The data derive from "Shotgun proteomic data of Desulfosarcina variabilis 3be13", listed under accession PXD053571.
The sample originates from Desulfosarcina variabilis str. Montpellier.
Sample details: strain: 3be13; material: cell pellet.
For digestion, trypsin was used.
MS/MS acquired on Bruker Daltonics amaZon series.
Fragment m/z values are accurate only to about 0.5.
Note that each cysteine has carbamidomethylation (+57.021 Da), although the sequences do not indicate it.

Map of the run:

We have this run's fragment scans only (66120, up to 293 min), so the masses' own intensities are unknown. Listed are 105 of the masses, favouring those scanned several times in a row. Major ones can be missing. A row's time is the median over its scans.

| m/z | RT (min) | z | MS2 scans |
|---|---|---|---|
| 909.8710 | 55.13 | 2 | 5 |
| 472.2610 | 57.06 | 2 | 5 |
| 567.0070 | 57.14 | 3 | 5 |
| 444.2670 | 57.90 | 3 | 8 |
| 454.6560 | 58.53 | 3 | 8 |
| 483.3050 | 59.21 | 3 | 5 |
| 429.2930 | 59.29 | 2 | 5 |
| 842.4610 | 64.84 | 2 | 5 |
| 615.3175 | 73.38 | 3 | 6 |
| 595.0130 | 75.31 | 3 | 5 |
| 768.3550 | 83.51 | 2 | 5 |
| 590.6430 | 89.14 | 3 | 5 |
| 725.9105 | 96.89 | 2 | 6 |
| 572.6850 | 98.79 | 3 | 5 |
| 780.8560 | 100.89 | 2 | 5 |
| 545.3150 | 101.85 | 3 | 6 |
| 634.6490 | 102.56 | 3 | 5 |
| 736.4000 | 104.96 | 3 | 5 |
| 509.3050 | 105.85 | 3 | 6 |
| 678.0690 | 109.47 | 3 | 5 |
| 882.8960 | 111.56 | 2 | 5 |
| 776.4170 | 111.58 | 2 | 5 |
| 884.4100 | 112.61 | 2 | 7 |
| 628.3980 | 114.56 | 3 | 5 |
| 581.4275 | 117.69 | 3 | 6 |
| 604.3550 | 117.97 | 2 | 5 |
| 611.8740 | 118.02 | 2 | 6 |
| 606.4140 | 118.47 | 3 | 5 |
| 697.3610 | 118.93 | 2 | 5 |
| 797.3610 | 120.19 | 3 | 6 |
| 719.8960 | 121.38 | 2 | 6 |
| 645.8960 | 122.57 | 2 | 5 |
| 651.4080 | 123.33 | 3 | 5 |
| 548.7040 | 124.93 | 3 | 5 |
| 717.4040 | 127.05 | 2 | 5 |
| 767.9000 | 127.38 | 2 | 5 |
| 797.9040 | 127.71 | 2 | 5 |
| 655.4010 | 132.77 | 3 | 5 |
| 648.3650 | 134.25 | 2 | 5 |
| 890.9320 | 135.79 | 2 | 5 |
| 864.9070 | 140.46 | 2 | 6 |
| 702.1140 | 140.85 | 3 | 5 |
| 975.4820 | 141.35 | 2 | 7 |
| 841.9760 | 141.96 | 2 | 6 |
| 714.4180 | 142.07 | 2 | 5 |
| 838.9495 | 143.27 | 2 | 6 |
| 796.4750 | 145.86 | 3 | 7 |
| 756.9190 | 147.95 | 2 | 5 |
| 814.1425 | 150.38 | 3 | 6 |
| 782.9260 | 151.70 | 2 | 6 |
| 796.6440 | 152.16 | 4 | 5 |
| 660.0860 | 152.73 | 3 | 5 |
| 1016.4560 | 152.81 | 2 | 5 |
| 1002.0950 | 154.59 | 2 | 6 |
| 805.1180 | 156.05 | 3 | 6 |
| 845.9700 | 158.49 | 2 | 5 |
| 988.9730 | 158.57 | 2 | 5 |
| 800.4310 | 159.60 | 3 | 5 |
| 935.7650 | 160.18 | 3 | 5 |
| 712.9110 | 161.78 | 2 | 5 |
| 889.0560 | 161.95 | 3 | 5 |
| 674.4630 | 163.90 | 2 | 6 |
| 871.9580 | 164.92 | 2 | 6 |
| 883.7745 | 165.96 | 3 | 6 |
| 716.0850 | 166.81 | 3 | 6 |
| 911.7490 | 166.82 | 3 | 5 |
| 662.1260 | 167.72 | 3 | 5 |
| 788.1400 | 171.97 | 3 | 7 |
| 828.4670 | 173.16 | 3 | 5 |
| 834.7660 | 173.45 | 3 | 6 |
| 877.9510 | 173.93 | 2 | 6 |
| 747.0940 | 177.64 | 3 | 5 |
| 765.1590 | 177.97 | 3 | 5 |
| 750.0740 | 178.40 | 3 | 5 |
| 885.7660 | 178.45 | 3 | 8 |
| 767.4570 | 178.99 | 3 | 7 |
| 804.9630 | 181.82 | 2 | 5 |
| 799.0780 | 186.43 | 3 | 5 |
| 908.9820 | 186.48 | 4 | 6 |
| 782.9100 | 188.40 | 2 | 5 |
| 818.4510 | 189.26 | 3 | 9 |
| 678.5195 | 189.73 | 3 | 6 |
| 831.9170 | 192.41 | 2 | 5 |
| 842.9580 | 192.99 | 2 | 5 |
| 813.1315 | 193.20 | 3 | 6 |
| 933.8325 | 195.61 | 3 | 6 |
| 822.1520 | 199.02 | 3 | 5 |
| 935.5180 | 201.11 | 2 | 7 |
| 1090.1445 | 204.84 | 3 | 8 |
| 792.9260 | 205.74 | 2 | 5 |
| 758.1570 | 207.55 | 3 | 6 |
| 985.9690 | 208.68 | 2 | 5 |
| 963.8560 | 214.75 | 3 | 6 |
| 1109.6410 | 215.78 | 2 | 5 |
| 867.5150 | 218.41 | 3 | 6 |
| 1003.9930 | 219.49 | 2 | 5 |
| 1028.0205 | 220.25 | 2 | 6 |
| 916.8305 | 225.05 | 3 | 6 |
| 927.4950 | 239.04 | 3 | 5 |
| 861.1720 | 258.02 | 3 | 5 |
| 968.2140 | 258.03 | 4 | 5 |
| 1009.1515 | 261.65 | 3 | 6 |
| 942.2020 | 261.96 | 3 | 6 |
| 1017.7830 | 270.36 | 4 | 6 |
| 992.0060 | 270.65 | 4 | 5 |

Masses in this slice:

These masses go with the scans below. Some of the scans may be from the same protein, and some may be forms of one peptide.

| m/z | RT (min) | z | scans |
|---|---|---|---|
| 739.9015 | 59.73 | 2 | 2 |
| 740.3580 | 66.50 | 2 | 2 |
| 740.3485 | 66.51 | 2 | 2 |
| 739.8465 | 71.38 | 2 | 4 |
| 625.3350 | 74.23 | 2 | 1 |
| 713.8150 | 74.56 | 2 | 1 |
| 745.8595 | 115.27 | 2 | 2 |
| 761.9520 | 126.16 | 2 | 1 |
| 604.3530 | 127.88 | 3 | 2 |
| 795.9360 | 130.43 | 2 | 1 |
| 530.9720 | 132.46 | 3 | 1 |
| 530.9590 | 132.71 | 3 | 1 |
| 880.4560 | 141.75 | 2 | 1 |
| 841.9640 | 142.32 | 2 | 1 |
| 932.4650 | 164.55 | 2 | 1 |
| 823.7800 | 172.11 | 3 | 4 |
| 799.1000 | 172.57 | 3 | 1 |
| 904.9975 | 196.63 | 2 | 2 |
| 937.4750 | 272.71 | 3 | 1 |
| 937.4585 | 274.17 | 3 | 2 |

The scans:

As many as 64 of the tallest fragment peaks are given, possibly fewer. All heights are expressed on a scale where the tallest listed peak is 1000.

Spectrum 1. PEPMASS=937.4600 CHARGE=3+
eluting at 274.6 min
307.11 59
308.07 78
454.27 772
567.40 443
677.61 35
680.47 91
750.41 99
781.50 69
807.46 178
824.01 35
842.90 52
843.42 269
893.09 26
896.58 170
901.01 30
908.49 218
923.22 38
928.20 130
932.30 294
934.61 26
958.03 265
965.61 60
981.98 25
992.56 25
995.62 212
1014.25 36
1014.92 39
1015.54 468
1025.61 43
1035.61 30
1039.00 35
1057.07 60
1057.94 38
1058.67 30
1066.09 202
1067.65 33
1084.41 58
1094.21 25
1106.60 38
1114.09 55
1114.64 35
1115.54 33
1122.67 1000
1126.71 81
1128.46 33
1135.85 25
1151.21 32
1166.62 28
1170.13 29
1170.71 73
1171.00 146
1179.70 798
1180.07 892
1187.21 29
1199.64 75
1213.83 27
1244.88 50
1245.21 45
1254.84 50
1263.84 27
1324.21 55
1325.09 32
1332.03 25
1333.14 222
Annotation: 454.27: y3+ +FCK, 567.40: y4+ +L, 680.47: y5+ +I, 781.50: y6+ +T, 896.58: y7+ +D, 995.62: y8+ +V, 1126.71: y9+ +M, 750.41: b12++, 807.46: b13++ +N, 842.90: b14++ +A, 908.49: b15++ +M, 958.03: b16++ +V, 1015.54: b17++ +D, 1066.09: b18++ +T, 1122.67: b19++ +I, 1106.60: b9-H2O+, 1057.07: b18-H2O++, 965.61: a8+
Leading candidate: RPNEYGLYMDLFNAMVDTILFCK
Chance of being right: 99%
Source protein: 6-oxocyclohex-1-ene-1-carbonyl-CoA hydratase (DSCO28_67880, A0A5K8A107, Desulfosarcina ovata)

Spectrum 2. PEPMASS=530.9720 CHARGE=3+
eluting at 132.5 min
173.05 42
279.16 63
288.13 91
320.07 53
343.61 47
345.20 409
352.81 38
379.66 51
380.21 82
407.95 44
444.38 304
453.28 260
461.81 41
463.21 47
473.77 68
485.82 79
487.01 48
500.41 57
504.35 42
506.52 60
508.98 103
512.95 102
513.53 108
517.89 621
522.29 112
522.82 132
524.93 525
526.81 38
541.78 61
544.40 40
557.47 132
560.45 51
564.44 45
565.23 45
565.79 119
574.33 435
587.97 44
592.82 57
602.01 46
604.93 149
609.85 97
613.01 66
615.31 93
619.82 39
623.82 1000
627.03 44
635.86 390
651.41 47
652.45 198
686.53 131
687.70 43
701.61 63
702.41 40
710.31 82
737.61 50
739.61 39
Annotation: 288.13: y2+ +IR, 345.20: y3+ +G, 444.38: y4+ +V, 557.47: y5+ +I, 686.53: y6+ +E, 453.28: b9++, 517.89: b10++ +E, 574.33: b11++ +I, 623.82: b12++ +V, 652.45: b13++ +G, 508.98: b10-H2O++, 524.93: precursor-H2O+++, 687.70: y6+ isotope
Leading candidate: GIIHVGDNVEIVGIR
Chance of being right: 90%
Source protein: Elongation factor Tu (tuf_2, A0A5K7ZFM5, Desulfosarcina widdelii)

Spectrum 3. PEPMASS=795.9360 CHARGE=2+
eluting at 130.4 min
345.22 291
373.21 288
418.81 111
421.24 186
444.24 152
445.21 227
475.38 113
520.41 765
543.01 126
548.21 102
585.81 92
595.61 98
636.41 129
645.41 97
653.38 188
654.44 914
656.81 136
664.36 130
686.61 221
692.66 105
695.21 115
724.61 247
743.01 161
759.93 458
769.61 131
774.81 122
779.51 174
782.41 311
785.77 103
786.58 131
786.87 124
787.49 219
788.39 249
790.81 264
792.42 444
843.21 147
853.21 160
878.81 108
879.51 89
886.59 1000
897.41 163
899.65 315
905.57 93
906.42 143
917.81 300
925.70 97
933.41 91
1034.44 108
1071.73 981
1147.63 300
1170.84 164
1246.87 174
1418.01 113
The same neutral mass as scan 2, at another charge, but 2 min earlier. Shared peaks include that scan's y3+, y4+ and y6+.
Annotation: 345.22: y3+ +GIR, 444.24: y4+ +V, 686.61: y6+ +EI, 785.77: y7+ +V, 899.65: y8+ +N, 1071.73: y10+ +GD, 1170.84: y11+ +V, 654.44: y12++ +H, 421.24: b4+, 520.41: b5+ +V, 692.66: b7+ +GD, 905.57: b9+ +NV, 1034.44: b10+ +E, 1147.63: b11+ +I, 1246.87: b12+ +V, 788.39: b8-H2O+, 786.87: precursor-H2O++
Leading candidate: GIIHVGDNVEIVGIR
Chance of being right: 99%
Source protein: Elongation factor Tu (tuf_2, A0A5K7ZFM5, Desulfosarcina widdelii)

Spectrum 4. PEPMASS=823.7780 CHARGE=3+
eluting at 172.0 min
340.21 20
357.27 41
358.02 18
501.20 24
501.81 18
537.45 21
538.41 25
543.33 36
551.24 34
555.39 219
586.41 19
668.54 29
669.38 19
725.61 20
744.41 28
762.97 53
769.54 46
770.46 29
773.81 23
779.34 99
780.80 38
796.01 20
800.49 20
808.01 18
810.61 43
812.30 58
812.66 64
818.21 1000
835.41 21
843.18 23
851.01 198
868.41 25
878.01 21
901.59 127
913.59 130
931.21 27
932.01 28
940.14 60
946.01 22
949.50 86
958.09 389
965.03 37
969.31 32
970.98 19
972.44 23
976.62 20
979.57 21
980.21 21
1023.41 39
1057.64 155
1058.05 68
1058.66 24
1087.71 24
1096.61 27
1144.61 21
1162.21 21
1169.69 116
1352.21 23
Annotation: 357.27: y3+ +PQL, 555.39: y5+ +PT, 668.54: y6+ +I, 769.54: y7+ +T, 543.33: b5+, 800.49: b8+ +SGL, 913.59: b9+ +L, 851.01: b17++, 901.59: b18++ +T, 958.09: b19++ +I, 1169.69: b23++, 537.45: y5-H2O+, 538.41: y5-NH3+, 1096.61: b22-H2O++, 818.21: precursor-H2O+++, 770.46: y7+ isotope
Leading candidate: GKDLESGLLSTQEADGVTIPTPQL
Chance of being right: 90%
Source protein: AprB (aprB, A6YCU6, Desulfosarcina variabilis)

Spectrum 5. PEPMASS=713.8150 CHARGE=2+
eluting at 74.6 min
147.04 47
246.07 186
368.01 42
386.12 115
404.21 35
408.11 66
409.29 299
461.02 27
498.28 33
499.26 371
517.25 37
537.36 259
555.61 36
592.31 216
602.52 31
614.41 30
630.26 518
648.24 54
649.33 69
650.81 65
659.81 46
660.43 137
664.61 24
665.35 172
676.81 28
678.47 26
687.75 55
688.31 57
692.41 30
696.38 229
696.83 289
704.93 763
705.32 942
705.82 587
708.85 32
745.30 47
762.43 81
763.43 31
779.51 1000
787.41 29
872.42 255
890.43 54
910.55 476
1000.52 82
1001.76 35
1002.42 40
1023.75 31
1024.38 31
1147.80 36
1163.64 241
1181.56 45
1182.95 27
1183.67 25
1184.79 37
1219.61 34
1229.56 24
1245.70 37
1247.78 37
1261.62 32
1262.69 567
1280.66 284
Annotation: 147.04: y1+ +K, 246.07: y2+ +V, 409.29: y3+ +Y, 537.36: y4+ +Q, 665.35: y5+ +Q, 779.51: y6+ +N, 910.55: y7+ +M, 1023.75: y8+ +L, 1183.67: y9+ +C, 592.31: y9++, 649.33: y10++ +N, 404.21: b3+ +ENC, 517.25: b4+ +L, 648.24: b5+ +M, 890.43: b7+ +NQ, 1181.56: b9+ +QY, 386.12: b3-H2O+, 499.26: b4-H2O+, 630.26: b5-H2O+, 745.30: b6-NH3+, 872.42: b7-H2O+, 1000.52: b8-H2O+, 1163.64: b9-H2O+, 1262.69: b10-H2O+, 762.43: b6+ or y6-NH3+, 1280.66: b10+ or y10-NH3+, 704.93: precursor-H2O++
Leading candidate: ENCLMNQQYVK
Chance of being right: 99%
Source protein: Elongation factor Ts (tsf, A0A5K8A263, Desulfosarcina ovata)

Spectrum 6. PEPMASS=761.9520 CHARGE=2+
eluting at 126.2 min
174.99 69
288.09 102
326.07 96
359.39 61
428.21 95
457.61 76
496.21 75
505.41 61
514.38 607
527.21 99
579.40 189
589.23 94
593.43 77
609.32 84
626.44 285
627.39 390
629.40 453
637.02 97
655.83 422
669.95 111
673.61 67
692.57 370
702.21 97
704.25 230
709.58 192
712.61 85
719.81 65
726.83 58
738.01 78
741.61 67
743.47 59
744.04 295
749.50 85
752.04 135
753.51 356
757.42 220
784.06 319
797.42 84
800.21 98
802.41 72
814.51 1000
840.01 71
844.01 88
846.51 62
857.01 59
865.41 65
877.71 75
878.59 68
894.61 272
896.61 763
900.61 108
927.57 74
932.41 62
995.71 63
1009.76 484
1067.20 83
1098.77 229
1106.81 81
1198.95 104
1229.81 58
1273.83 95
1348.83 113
Annotation: 514.38: y4+, 629.40: y5+ +D, 757.42: y6+ +Q, 814.51: y7+ +G, 927.57: y8+ +L, 1098.77: y10+ +GN, 655.83: y12++ +LV, 712.61: y13++ +I, 709.58: b7+, 894.61: b9+ +GQ, 1009.76: b10+ +D, 1106.81: b11+ +P, 1348.83: b13+ +EI, 797.42: y7-NH3+, 579.40: b6-NH3+, 749.50: b8-NH3+, 877.71: b9-NH3+
Leading candidate: VILVGNLGQDPEIR
Chance of being right: 99%
Source protein: Single-stranded DNA-binding protein (DSCW_42820, A0A5K7Z854, Desulfosarcina widdelii)

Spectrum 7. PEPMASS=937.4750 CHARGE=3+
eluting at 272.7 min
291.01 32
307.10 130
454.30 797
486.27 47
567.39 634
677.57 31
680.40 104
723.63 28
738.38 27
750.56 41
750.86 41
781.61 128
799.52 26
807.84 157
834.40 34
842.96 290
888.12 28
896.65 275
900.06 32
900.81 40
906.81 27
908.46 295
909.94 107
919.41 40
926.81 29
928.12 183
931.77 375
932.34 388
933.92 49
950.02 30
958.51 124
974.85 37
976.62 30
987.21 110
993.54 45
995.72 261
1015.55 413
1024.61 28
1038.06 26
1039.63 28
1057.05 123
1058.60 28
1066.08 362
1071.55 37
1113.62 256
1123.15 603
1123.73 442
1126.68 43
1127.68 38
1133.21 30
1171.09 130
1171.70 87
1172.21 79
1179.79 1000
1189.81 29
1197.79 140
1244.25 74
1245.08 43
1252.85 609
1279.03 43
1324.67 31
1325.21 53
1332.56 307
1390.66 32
The same precursor as scan 1, but 2 min earlier. The peaks in common include that scan's b18++, y3+, y4+, y5+, y6+, y7+, y8+ and y9+.
Annotation: 454.30: y3+ +FCK, 567.39: y4+ +L, 680.40: y5+ +I, 781.61: y6+ +T, 896.65: y7+ +D, 995.72: y8+ +V, 1126.68: y9+ +M, 1197.79: y10+ +A, 993.54: b8+, 750.56: b12++, 807.84: b13++ +N, 842.96: b14++ +A, 908.46: b15++ +M, 1015.55: b17++ +VD, 1066.08: b18++ +T, 1252.85: b21++ +ILF, 1332.56: b22++ +C, 976.62: b8-NH3+, 1057.05: b18-H2O++, 1113.62: b19-H2O++, 931.77: precursor-H2O+++, 1127.68: y9+ isotope
Leading candidate: RPNEYGLYMDLFNAMVDTILFCK
Chance of being right: 99%
Source protein: 6-oxocyclohex-1-ene-1-carbonyl-CoA hydratase (DSCO28_67880, A0A5K8A107, Desulfosarcina ovata)

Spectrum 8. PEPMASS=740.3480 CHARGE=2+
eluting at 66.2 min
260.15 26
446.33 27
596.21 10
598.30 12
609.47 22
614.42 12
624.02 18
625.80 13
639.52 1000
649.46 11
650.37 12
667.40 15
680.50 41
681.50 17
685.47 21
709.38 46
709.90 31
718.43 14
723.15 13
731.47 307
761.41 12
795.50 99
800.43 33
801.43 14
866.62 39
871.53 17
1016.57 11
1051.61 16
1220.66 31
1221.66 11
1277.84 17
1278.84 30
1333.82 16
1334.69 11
Annotation: 260.15: y2+ +LK, 446.33: y4+ +AD, 609.47: y5+ +Y, 680.50: y6+ +A, 795.50: y7+ +N[Deamidated], 866.62: y8+ +A, 639.52: y12++, 614.42: b6+, 685.47: b7+ +A, 800.43: b8+ +N[Deamidated], 871.53: b9+ +A, 1220.66: b12+ +YAD, 667.40: b7-H2O+, 1016.57: b10-H2O+, 731.47: precursor-H2O++, 681.50: y6+ isotope, 801.43: b8+ isotope, 1221.66: b12+ isotope
Leading candidate: TTPEGQAN[Deamidated]AYADLK
Chance of being right: 99%
Source protein: AprB (aprB, A6YCU6, Desulfosarcina variabilis)

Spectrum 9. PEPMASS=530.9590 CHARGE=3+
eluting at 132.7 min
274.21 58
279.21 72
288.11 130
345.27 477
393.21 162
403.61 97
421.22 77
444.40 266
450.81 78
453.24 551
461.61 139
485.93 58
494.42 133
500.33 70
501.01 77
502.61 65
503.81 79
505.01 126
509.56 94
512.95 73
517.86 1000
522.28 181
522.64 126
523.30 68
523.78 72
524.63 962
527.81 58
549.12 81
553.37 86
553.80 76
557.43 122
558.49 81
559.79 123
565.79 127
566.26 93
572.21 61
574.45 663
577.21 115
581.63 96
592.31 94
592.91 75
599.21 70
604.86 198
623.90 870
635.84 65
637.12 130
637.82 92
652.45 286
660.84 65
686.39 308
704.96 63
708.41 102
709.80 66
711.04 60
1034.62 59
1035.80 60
Same neutral mass as scan 3, at another charge, but 2 min later. Shared peaks include scan 3's b4+, b10+, y3+ and y6+.
Annotation: 288.11: y2+ +IR, 345.27: y3+ +G, 557.43: y5+ +IV, 279.21: y5++, 686.39: y6+ +E, 421.22: b4+, 577.21: b6+ +VG, 403.61: b8++ +DN, 453.24: b9++ +V, 1034.62: b10+ +E, 517.86: b10++, 574.45: b11++ +I, 623.90: b12++ +V, 652.45: b13++ +G, 393.21: y7++ or a4+, 444.40: y4+ or b9-H2O++
Leading candidate: GIIHVGDNVEIVGIR
Chance of being right: 99%
Source protein: Elongation factor Tu (tuf_2, A0A5K7ZFM5, Desulfosarcina widdelii)

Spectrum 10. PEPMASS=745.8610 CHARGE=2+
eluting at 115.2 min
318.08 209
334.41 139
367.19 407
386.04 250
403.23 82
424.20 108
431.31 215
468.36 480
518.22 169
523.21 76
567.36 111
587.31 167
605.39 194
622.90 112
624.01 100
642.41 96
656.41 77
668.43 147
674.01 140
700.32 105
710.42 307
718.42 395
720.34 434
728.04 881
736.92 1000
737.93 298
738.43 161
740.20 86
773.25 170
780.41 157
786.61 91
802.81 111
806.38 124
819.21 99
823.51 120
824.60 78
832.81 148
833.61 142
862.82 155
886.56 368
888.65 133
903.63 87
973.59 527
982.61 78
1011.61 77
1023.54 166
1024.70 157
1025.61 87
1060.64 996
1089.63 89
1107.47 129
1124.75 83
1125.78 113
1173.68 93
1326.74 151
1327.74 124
Annotation: 367.19: y3+ +GYK, 468.36: y4+ +T, 567.36: y5+ +V, 668.43: y6+ +T, 886.56: y8+ +MS, 973.59: y9+ +S, 1060.64: y10+ +S, 1173.68: y11+ +L, 622.90: y12++ +A, 318.08: b3+ +MDA, 431.31: b4+ +L, 518.22: b5+ +S, 605.39: b6+ +S, 823.51: b8+ +MS, 1023.54: b10+ +TV, 1124.75: b11+ +T, 738.43: y7-NH3+, 587.31: b6-H2O+, 718.42: b7-H2O+, 1326.74: b13-H2O+, 403.23: a4+, 736.92: precursor-H2O++, 824.60: b8+ isotope, 1327.74: b13-H2O+ isotope
Leading candidate: MDALSSMSTVTGYK
Chance of being right: 99%
Source protein: proton-translocating NAD(P)(+) transhydrogenase (pntA, A0A5K7YXW0, Desulfosarcina widdelii)

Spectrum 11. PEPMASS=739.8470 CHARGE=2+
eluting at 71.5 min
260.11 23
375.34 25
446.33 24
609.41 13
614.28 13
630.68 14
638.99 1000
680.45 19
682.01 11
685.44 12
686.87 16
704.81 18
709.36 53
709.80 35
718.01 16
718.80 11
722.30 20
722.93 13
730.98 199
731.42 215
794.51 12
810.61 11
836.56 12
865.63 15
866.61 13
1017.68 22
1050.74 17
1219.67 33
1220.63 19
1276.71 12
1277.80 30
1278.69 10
Against scan 8, this peptide measures about 1.00 Da lighter. Recurring here: that scan's b7+, y2+, y4+, y5+ and y6+.
Annotation: 260.11: y2+ +LK, 375.34: y3+ +D, 446.33: y4+ +A, 609.41: y5+ +Y, 680.45: y6+ +A, 638.99: y12++, 685.44: b7+, 1219.67: b12+, 730.98: precursor-H2O++, 1220.63: b12+ isotope
Leading candidate: TTPEGQANAYADLK
Chance of being right: 99%
Source protein: AprB (aprB, A6YCU6, Desulfosarcina variabilis)

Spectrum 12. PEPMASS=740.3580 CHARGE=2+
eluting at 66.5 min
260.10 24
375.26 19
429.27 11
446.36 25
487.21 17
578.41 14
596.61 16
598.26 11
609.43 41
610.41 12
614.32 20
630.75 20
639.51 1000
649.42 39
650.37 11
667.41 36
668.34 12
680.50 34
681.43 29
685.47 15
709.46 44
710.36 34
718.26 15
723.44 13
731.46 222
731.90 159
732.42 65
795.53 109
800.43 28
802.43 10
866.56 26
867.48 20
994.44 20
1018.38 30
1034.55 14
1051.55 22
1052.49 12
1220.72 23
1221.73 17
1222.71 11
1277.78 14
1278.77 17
Same precursor as scan 8 and at about the same time. Shared peaks include scan 8's b8+, b12+, y4+, y5+, y6+, y7+, y8+ and y12++.
Annotation: 446.36: y4+, 609.43: y5+ +Y, 680.50: y6+ +A, 795.53: y7+ +N[Deamidated], 866.56: y8+ +A, 994.44: y9+ +Q, 1051.55: y10+ +G, 639.51: y12++ +PE, 614.32: b6+, 800.43: b8+ +AN[Deamidated], 1220.72: b12+, 667.41: b7-H2O+, 731.46: precursor-H2O++, 610.41: y5+ isotope, 1052.49: y10+ isotope, 1221.73: b12+ isotope
Leading candidate: TTPEGQAN[Deamidated]AYADLK
Chance of being right: 98%
Source protein: AprB (aprB, A6YCU6, Desulfosarcina variabilis)

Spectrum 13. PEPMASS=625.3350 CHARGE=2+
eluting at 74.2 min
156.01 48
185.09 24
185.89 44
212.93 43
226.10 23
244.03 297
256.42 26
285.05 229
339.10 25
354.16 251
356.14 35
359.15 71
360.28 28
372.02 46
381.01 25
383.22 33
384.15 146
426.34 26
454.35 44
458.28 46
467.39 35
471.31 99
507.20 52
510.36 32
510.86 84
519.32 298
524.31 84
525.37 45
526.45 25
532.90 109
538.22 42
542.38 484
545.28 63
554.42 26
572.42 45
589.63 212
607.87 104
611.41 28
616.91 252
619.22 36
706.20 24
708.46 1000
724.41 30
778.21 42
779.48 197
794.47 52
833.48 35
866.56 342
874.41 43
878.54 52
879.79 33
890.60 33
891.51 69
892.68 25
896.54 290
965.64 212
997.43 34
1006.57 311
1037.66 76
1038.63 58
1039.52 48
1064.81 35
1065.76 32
Annotation: 156.01: y1+ +H, 354.16: y3+ +TP, 467.39: y4+ +I, 554.42: y5+ +S, 708.46: y7+ +PG, 779.48: y8+ +A, 866.56: y9+ +S, 965.64: y10+ +V, 532.90: y11++ +V, 285.05: b3+ +GQV, 384.15: b4+ +V, 471.31: b5+ +S, 542.38: b6+ +A, 896.54: b10+, 454.35: b5-NH3+, 524.31: b6-H2O+, 878.54: b10-H2O+
Leading candidate: GQVVSAPGSITPH
Chance of being right: 99%
Source protein: Elongation factor Tu (tuf_2, A0A5K7ZFM5, Desulfosarcina widdelii)

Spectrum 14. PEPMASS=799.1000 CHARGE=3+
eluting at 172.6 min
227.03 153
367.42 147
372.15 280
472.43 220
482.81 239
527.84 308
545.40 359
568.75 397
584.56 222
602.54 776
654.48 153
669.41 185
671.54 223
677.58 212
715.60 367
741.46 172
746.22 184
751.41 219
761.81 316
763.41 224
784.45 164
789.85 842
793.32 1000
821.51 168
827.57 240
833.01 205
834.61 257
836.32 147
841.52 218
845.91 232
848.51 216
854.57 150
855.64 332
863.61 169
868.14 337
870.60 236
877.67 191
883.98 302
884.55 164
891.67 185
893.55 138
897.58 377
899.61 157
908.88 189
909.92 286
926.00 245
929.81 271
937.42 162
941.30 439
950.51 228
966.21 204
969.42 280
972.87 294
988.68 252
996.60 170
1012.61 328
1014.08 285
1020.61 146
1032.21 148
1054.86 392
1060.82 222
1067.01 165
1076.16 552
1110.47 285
Annotation: 545.40: y5+, 602.54: y6+ +G, 715.60: y7+ +I, 1054.86: y10+ +PEL, 763.41: y14++, 884.55: y16++ +LE, 941.30: y17++ +I, 741.46: b7+, 870.60: b8+ +E, 671.54: b12++, 784.45: b14++ +PE, 897.58: b16++ +LI, 926.00: b17++ +G, 1060.82: b20++ +GIV, 584.56: y6-H2O+, 793.32: precursor-H2O+++
Leading candidate: TGKDIILEVEQDPELIGGIVTR
Chance of being right: 99%
Source protein: ATP synthase subunit delta (atpH, A0A5K7ZCW4, Desulfosarcina widdelii)

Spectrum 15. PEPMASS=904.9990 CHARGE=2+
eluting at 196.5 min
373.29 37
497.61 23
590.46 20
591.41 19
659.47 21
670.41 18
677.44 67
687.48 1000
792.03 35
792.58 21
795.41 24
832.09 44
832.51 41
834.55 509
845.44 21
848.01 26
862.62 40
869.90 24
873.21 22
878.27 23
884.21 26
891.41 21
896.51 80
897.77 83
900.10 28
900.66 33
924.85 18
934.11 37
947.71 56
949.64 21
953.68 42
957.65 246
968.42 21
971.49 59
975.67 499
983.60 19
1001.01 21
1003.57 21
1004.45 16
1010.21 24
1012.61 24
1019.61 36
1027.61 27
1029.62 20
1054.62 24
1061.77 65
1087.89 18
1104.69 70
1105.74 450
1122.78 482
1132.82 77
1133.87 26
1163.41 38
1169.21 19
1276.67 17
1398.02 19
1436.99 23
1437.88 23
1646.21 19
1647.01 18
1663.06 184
Annotation: 373.29: y3+ +LIK, 590.46: y5+ +GC, 687.48: y6+ +P, 834.55: y7+ +F, 1061.77: y9+ +NL, 1132.82: y10+ +A, 792.03: y13++ +WTY, 677.44: b5+, 862.62: b7+ +AN, 975.67: b8+ +L, 1122.78: b9+ +F, 1436.99: b12+ +PGC, 1663.06: b14+ +LI, 659.47: b5-H2O+, 957.65: b8-H2O+, 1104.69: b9-H2O+, 1105.74: b9-NH3+, 1133.87: y10+ isotope, 1437.88: b12+ isotope
Leading candidate: ILWTYANLFPGCLIK
Chance of being right: 99%
Source protein: 6-oxocyclohex-1-ene-1-carbonyl-CoA hydratase (DSCO28_67880, A0A5K8A107, Desulfosarcina ovata)

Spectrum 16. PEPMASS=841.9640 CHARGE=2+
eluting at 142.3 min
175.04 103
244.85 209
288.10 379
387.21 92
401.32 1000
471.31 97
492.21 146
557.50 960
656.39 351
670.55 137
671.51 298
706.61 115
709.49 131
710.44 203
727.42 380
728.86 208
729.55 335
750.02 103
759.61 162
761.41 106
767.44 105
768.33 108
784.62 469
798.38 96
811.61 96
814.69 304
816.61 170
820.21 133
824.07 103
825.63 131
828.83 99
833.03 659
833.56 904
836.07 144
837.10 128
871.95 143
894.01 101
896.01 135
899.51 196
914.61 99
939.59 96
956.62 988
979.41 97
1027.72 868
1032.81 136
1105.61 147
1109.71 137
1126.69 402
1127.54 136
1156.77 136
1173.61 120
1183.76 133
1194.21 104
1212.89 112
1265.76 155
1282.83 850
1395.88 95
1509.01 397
Annotation: 401.32: y3+ +LLR, 557.50: y5+ +GV, 670.55: y6+ +I, 784.62: y7+ +N, 956.62: y9+ +GD, 1027.72: y10+ +A, 1212.89: y12+ +GQ, 671.51: y13++ +E, 471.31: b4+, 656.39: b6+ +GQ, 727.42: b7+ +A, 899.51: b9+ +GD, 1126.69: b11+ +NI, 1183.76: b12+ +G, 1282.83: b13+ +V, 1395.88: b14+ +L, 1509.01: b15+ +L, 939.59: y9-NH3+, 709.49: b7-H2O+, 710.44: b7-NH3+, 767.44: b8-NH3+, 1109.71: b11-NH3+, 1265.76: b13-NH3+, 833.03: precursor-H2O++, 1127.54: b11+ isotope
Leading candidate: LLDEGQAGDNIGVLLR
Chance of being right: 99%
Source protein: Elongation factor Tu (tuf_2, A0A5K7ZFM5, Desulfosarcina widdelii)

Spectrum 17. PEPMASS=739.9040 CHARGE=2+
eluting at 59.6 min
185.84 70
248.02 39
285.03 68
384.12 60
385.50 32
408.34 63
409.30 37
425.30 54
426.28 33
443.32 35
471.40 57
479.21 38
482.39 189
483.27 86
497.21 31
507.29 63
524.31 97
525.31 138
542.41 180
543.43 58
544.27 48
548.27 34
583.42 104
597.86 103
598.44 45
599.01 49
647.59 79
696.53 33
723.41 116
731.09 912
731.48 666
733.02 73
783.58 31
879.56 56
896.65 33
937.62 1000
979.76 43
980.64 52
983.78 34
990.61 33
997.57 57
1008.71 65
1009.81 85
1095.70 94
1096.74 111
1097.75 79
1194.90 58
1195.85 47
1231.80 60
Against scan 13, this peptide measures about 229.14 Da heavier. Shared peaks include scan 13's b5+, b6+ and b10+. Moved by the same mass: that scan's y3+ to 583.42 (y5+ here), y7+ to 937.62 (y9+ here), y8+ to 1008.71 (y10+ here), y9+ to 1095.70 (y11+ here), y10+ to 1194.90 (y12+ here).
Annotation: 482.39: y4+, 583.42: y5+ +T, 937.62: y9+, 1008.71: y10+ +A, 1095.70: y11+ +S, 1194.90: y12+ +V, 597.86: y12++, 647.59: y13++ +V, 471.40: b5+, 542.41: b6+ +A, 896.65: b10+, 997.57: b11+ +T, 1231.80: b13+ +PH, 990.61: y10-H2O+, 524.31: b6-H2O+, 525.31: b6-NH3+, 879.56: b10-NH3+, 979.76: b11-H2O+, 980.64: b11-NH3+, 443.32: a5+, 731.09: precursor-H2O++, 543.43: b6+ isotope, 1195.85: y12+ isotope
Leading candidate: GQVVSAPGSITPHTK
Chance of being right: 99%
Source protein: Elongation factor Tu (tuf_2, A0A5K7ZFM5, Desulfosarcina widdelii)

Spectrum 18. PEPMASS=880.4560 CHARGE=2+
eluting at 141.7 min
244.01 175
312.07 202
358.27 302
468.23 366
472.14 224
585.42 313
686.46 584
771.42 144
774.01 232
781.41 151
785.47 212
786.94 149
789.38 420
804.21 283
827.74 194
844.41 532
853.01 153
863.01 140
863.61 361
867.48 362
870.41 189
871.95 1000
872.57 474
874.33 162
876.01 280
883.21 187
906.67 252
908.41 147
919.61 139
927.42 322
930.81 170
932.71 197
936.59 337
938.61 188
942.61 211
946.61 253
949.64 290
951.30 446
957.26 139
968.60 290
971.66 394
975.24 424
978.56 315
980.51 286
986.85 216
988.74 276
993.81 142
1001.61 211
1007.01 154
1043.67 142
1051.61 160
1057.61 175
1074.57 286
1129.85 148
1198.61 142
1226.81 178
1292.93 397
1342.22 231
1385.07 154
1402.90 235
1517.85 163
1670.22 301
Annotation: 358.27: y3+ +NPK, 585.42: y5+ +LN, 686.46: y6+ +T, 785.47: y7+ +V, 971.66: y8+ +W, 1292.93: y11+ +YSA, 312.07: b3+ +PVD, 468.23: b5+ +GV, 789.38: b8+ +YSA, 1074.57: b10+ +WV, 1402.90: b13+ +TLN, 771.42: b8-H2O+
Leading candidate: PVDGVYSAWVTLNNPK
Chance of being right: 99%
Source protein: 6-oxocyclohex-1-ene-1-carbonyl-CoA hydratase (DSCO28_67880, A0A5K8A107, Desulfosarcina ovata)

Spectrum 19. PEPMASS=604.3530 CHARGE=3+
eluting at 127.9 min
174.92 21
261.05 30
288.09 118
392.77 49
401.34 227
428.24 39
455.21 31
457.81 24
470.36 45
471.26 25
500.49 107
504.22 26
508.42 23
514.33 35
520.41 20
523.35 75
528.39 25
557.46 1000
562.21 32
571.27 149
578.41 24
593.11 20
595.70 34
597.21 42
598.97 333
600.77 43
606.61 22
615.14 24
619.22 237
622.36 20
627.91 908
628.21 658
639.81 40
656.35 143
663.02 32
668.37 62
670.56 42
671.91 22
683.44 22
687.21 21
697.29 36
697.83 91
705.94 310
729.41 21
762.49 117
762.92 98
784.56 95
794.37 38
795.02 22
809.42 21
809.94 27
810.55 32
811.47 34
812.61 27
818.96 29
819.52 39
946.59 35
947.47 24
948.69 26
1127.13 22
Compared with scan 16, this peptide measures about 128.12 Da heavier. Recurring here: that scan's y3+, y5+ and y6+.
Annotation: 288.09: y2+ +LR, 401.34: y3+ +L, 500.49: y4+ +V, 557.46: y5+ +G, 670.56: y6+ +I, 578.41: y11++, 470.36: b4+, 428.24: b8++, 571.27: b11++ +GDN, 627.91: b12++ +I, 705.94: b14++ +GV, 762.49: b15++ +L, 818.96: b16++ +L, 619.22: b12-H2O++ or b12-NH3++, 656.35: b6+ or b13++, 784.56: y7+ or b7+
Leading candidate: KLLDEGQAGDNIGVLLR
Chance of being right: 99%
Source protein: Elongation factor Tu (tuf_2, A0A5K7ZFM5, Desulfosarcina widdelii)

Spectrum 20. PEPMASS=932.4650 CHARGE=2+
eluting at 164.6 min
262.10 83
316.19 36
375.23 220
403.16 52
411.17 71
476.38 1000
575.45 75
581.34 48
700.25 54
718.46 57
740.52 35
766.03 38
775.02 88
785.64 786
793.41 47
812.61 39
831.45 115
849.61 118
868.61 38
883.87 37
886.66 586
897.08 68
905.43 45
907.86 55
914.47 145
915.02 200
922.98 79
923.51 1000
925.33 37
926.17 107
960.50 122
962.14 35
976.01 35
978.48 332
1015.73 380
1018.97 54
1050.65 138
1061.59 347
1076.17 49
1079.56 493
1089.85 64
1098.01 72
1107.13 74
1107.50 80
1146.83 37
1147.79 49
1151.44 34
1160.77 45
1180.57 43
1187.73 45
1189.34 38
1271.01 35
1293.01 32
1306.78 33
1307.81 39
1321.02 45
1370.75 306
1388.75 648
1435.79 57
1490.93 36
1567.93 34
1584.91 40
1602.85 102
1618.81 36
Annotation: 262.10: y2+ +SR, 375.23: y3+ +I, 476.38: y4+ +T, 575.45: y5+ +V, 785.64: y7+ +PL, 886.66: y8+ +T, 1015.73: y9+ +E, 1146.83: y10+ +M, 1306.78: y11+ +C, 1435.79: y12+ +E, 775.02: y13++ +I, 316.19: b2+ +EW, 849.61: b6+, 978.48: b7+ +E, 1079.56: b8+ +T, 1388.75: b11+ +PLV, 1602.85: b13+ +TI, 868.61: y8-H2O+, 766.03: y13-H2O++, 411.17: b3-H2O+, 700.25: b5-H2O+, 831.45: b6-H2O+, 960.50: b7-H2O+, 1061.59: b8-H2O+, 1370.75: b11-H2O+, 1584.91: b13-H2O+, 923.51: precursor-H2O++
Leading candidate: EWIECMETPLVTISR
Chance of being right: 99%
Source protein: Enoyl-CoA hydratase (DSCO28_50010, A0A5K7ZW02, Desulfosarcina ovata)

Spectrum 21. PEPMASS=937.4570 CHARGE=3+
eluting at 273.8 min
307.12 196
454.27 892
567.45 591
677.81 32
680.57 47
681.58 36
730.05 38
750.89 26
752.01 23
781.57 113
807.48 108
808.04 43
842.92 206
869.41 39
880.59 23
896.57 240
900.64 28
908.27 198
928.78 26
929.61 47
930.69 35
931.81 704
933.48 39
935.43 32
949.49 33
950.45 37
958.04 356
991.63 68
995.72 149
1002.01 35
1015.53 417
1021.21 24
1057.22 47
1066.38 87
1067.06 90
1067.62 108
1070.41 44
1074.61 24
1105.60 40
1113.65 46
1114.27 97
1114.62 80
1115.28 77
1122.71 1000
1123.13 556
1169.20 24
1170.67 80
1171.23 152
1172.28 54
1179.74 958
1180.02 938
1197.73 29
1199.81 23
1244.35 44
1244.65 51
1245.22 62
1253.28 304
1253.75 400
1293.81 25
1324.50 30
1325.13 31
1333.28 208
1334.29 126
Same precursor as scan 1. Shared peaks include that scan's b18++, b19++, y3+, y4+, y5+, y6+, y7+ and y8+.
Annotation: 307.12: y2+ +CK, 454.27: y3+ +F, 567.45: y4+ +L, 680.57: y5+ +I, 781.57: y6+ +T, 896.57: y7+ +D, 995.72: y8+ +V, 1197.73: y10+ +AM, 730.05: y12++ +FN, 807.48: b13++, 842.92: b14++ +A, 908.27: b15++ +M, 958.04: b16++ +V, 1015.53: b17++ +D, 1066.38: b18++ +T, 1122.71: b19++ +I, 1067.06: y18-H2O++, 1057.22: b18-H2O++, 1113.65: b19-H2O++, 931.81: precursor-H2O+++
Leading candidate: RPNEYGLYMDLFNAMVDTILFCK
Chance of being right: 90%
Source protein: 6-oxocyclohex-1-ene-1-carbonyl-CoA hydratase (DSCO28_67880, A0A5K8A107, Desulfosarcina ovata)

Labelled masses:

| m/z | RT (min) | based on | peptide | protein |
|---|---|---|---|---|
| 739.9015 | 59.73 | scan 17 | GQVVSAPGSITPHTK | Elongation factor Tu (A0A5K7ZFM5) |
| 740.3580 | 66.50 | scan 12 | TTPEGQAN[Deamidated]AYADLK | aprB |
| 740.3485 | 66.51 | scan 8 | TTPEGQAN[Deamidated]AYADLK | aprB |
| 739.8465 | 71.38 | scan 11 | TTPEGQANAYADLK | aprB |
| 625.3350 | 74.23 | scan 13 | GQVVSAPGSITPH | Elongation factor Tu (A0A5K7ZFM5) |
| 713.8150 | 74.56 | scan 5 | ENCLMNQQYVK | tsf |
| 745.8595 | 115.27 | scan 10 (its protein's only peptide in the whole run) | MDALSSMSTVTGYK | pntA (rests on one peptide) |
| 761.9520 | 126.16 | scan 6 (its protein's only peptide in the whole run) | VILVGNLGQDPEIR | Single-stranded DNA-binding protein (A0A5K7Z854) (rests on one peptide) |
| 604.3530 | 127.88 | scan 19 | KLLDEGQAGDNIGVLLR | Elongation factor Tu (A0A5K7ZFM5) |
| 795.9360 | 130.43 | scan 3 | GIIHVGDNVEIVGIR | Elongation factor Tu (A0A5K7ZFM5) |
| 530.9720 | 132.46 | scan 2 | GIIHVGDNVEIVGIR | Elongation factor Tu (A0A5K7ZFM5) |
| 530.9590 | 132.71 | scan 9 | GIIHVGDNVEIVGIR | Elongation factor Tu (A0A5K7ZFM5) |
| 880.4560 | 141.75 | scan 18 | PVDGVYSAWVTLNNPK | 6-oxocyclohex-1-ene-1-carbonyl-CoA hydratase (A0A5K8A107) |
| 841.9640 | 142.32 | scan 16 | LLDEGQAGDNIGVLLR | Elongation factor Tu (A0A5K7ZFM5) |
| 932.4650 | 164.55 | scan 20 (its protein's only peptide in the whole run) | EWIECMETPLVTISR | Enoyl-CoA hydratase (A0A5K7ZW02) (rests on one peptide) |
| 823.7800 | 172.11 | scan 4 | GKDLESGLLSTQEADGVTIPTPQL | aprB |
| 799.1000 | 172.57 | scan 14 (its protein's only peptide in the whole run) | TGKDIILEVEQDPELIGGIVTR | atpH (rests on one peptide) |
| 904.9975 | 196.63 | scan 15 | ILWTYANLFPGCLIK | 6-oxocyclohex-1-ene-1-carbonyl-CoA hydratase (A0A5K8A107) |
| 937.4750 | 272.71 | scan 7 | RPNEYGLYMDLFNAMVDTILFCK | 6-oxocyclohex-1-ene-1-carbonyl-CoA hydratase (A0A5K8A107) |
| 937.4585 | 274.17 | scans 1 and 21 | RPNEYGLYMDLFNAMVDTILFCK | 6-oxocyclohex-1-ene-1-carbonyl-CoA hydratase (A0A5K8A107) |

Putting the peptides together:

- Scans 1, 7, 15, 18 and 21: 3 peptides of 6-oxocyclohex-1-ene-1-carbonyl-CoA hydratase (DSCO28_67880, A0A5K8A107, Desulfosarcina ovata). These scans cover residues 45-60, 115-137 and 284-298 of its 377 residues.
- Scans 2, 3, 9, 13, 16, 17 and 19: 5 peptides of Elongation factor Tu (tuf_2, A0A5K7ZFM5, Desulfosarcina widdelii). These scans cover residues 238-252, 267-283 and 293-307 of its 397 residues.
- Scans 4, 8, 11 and 12: 2 peptides of AprB (aprB, A6YCU6, Desulfosarcina variabilis). These scans cover residues 71-108 of its 108 residues.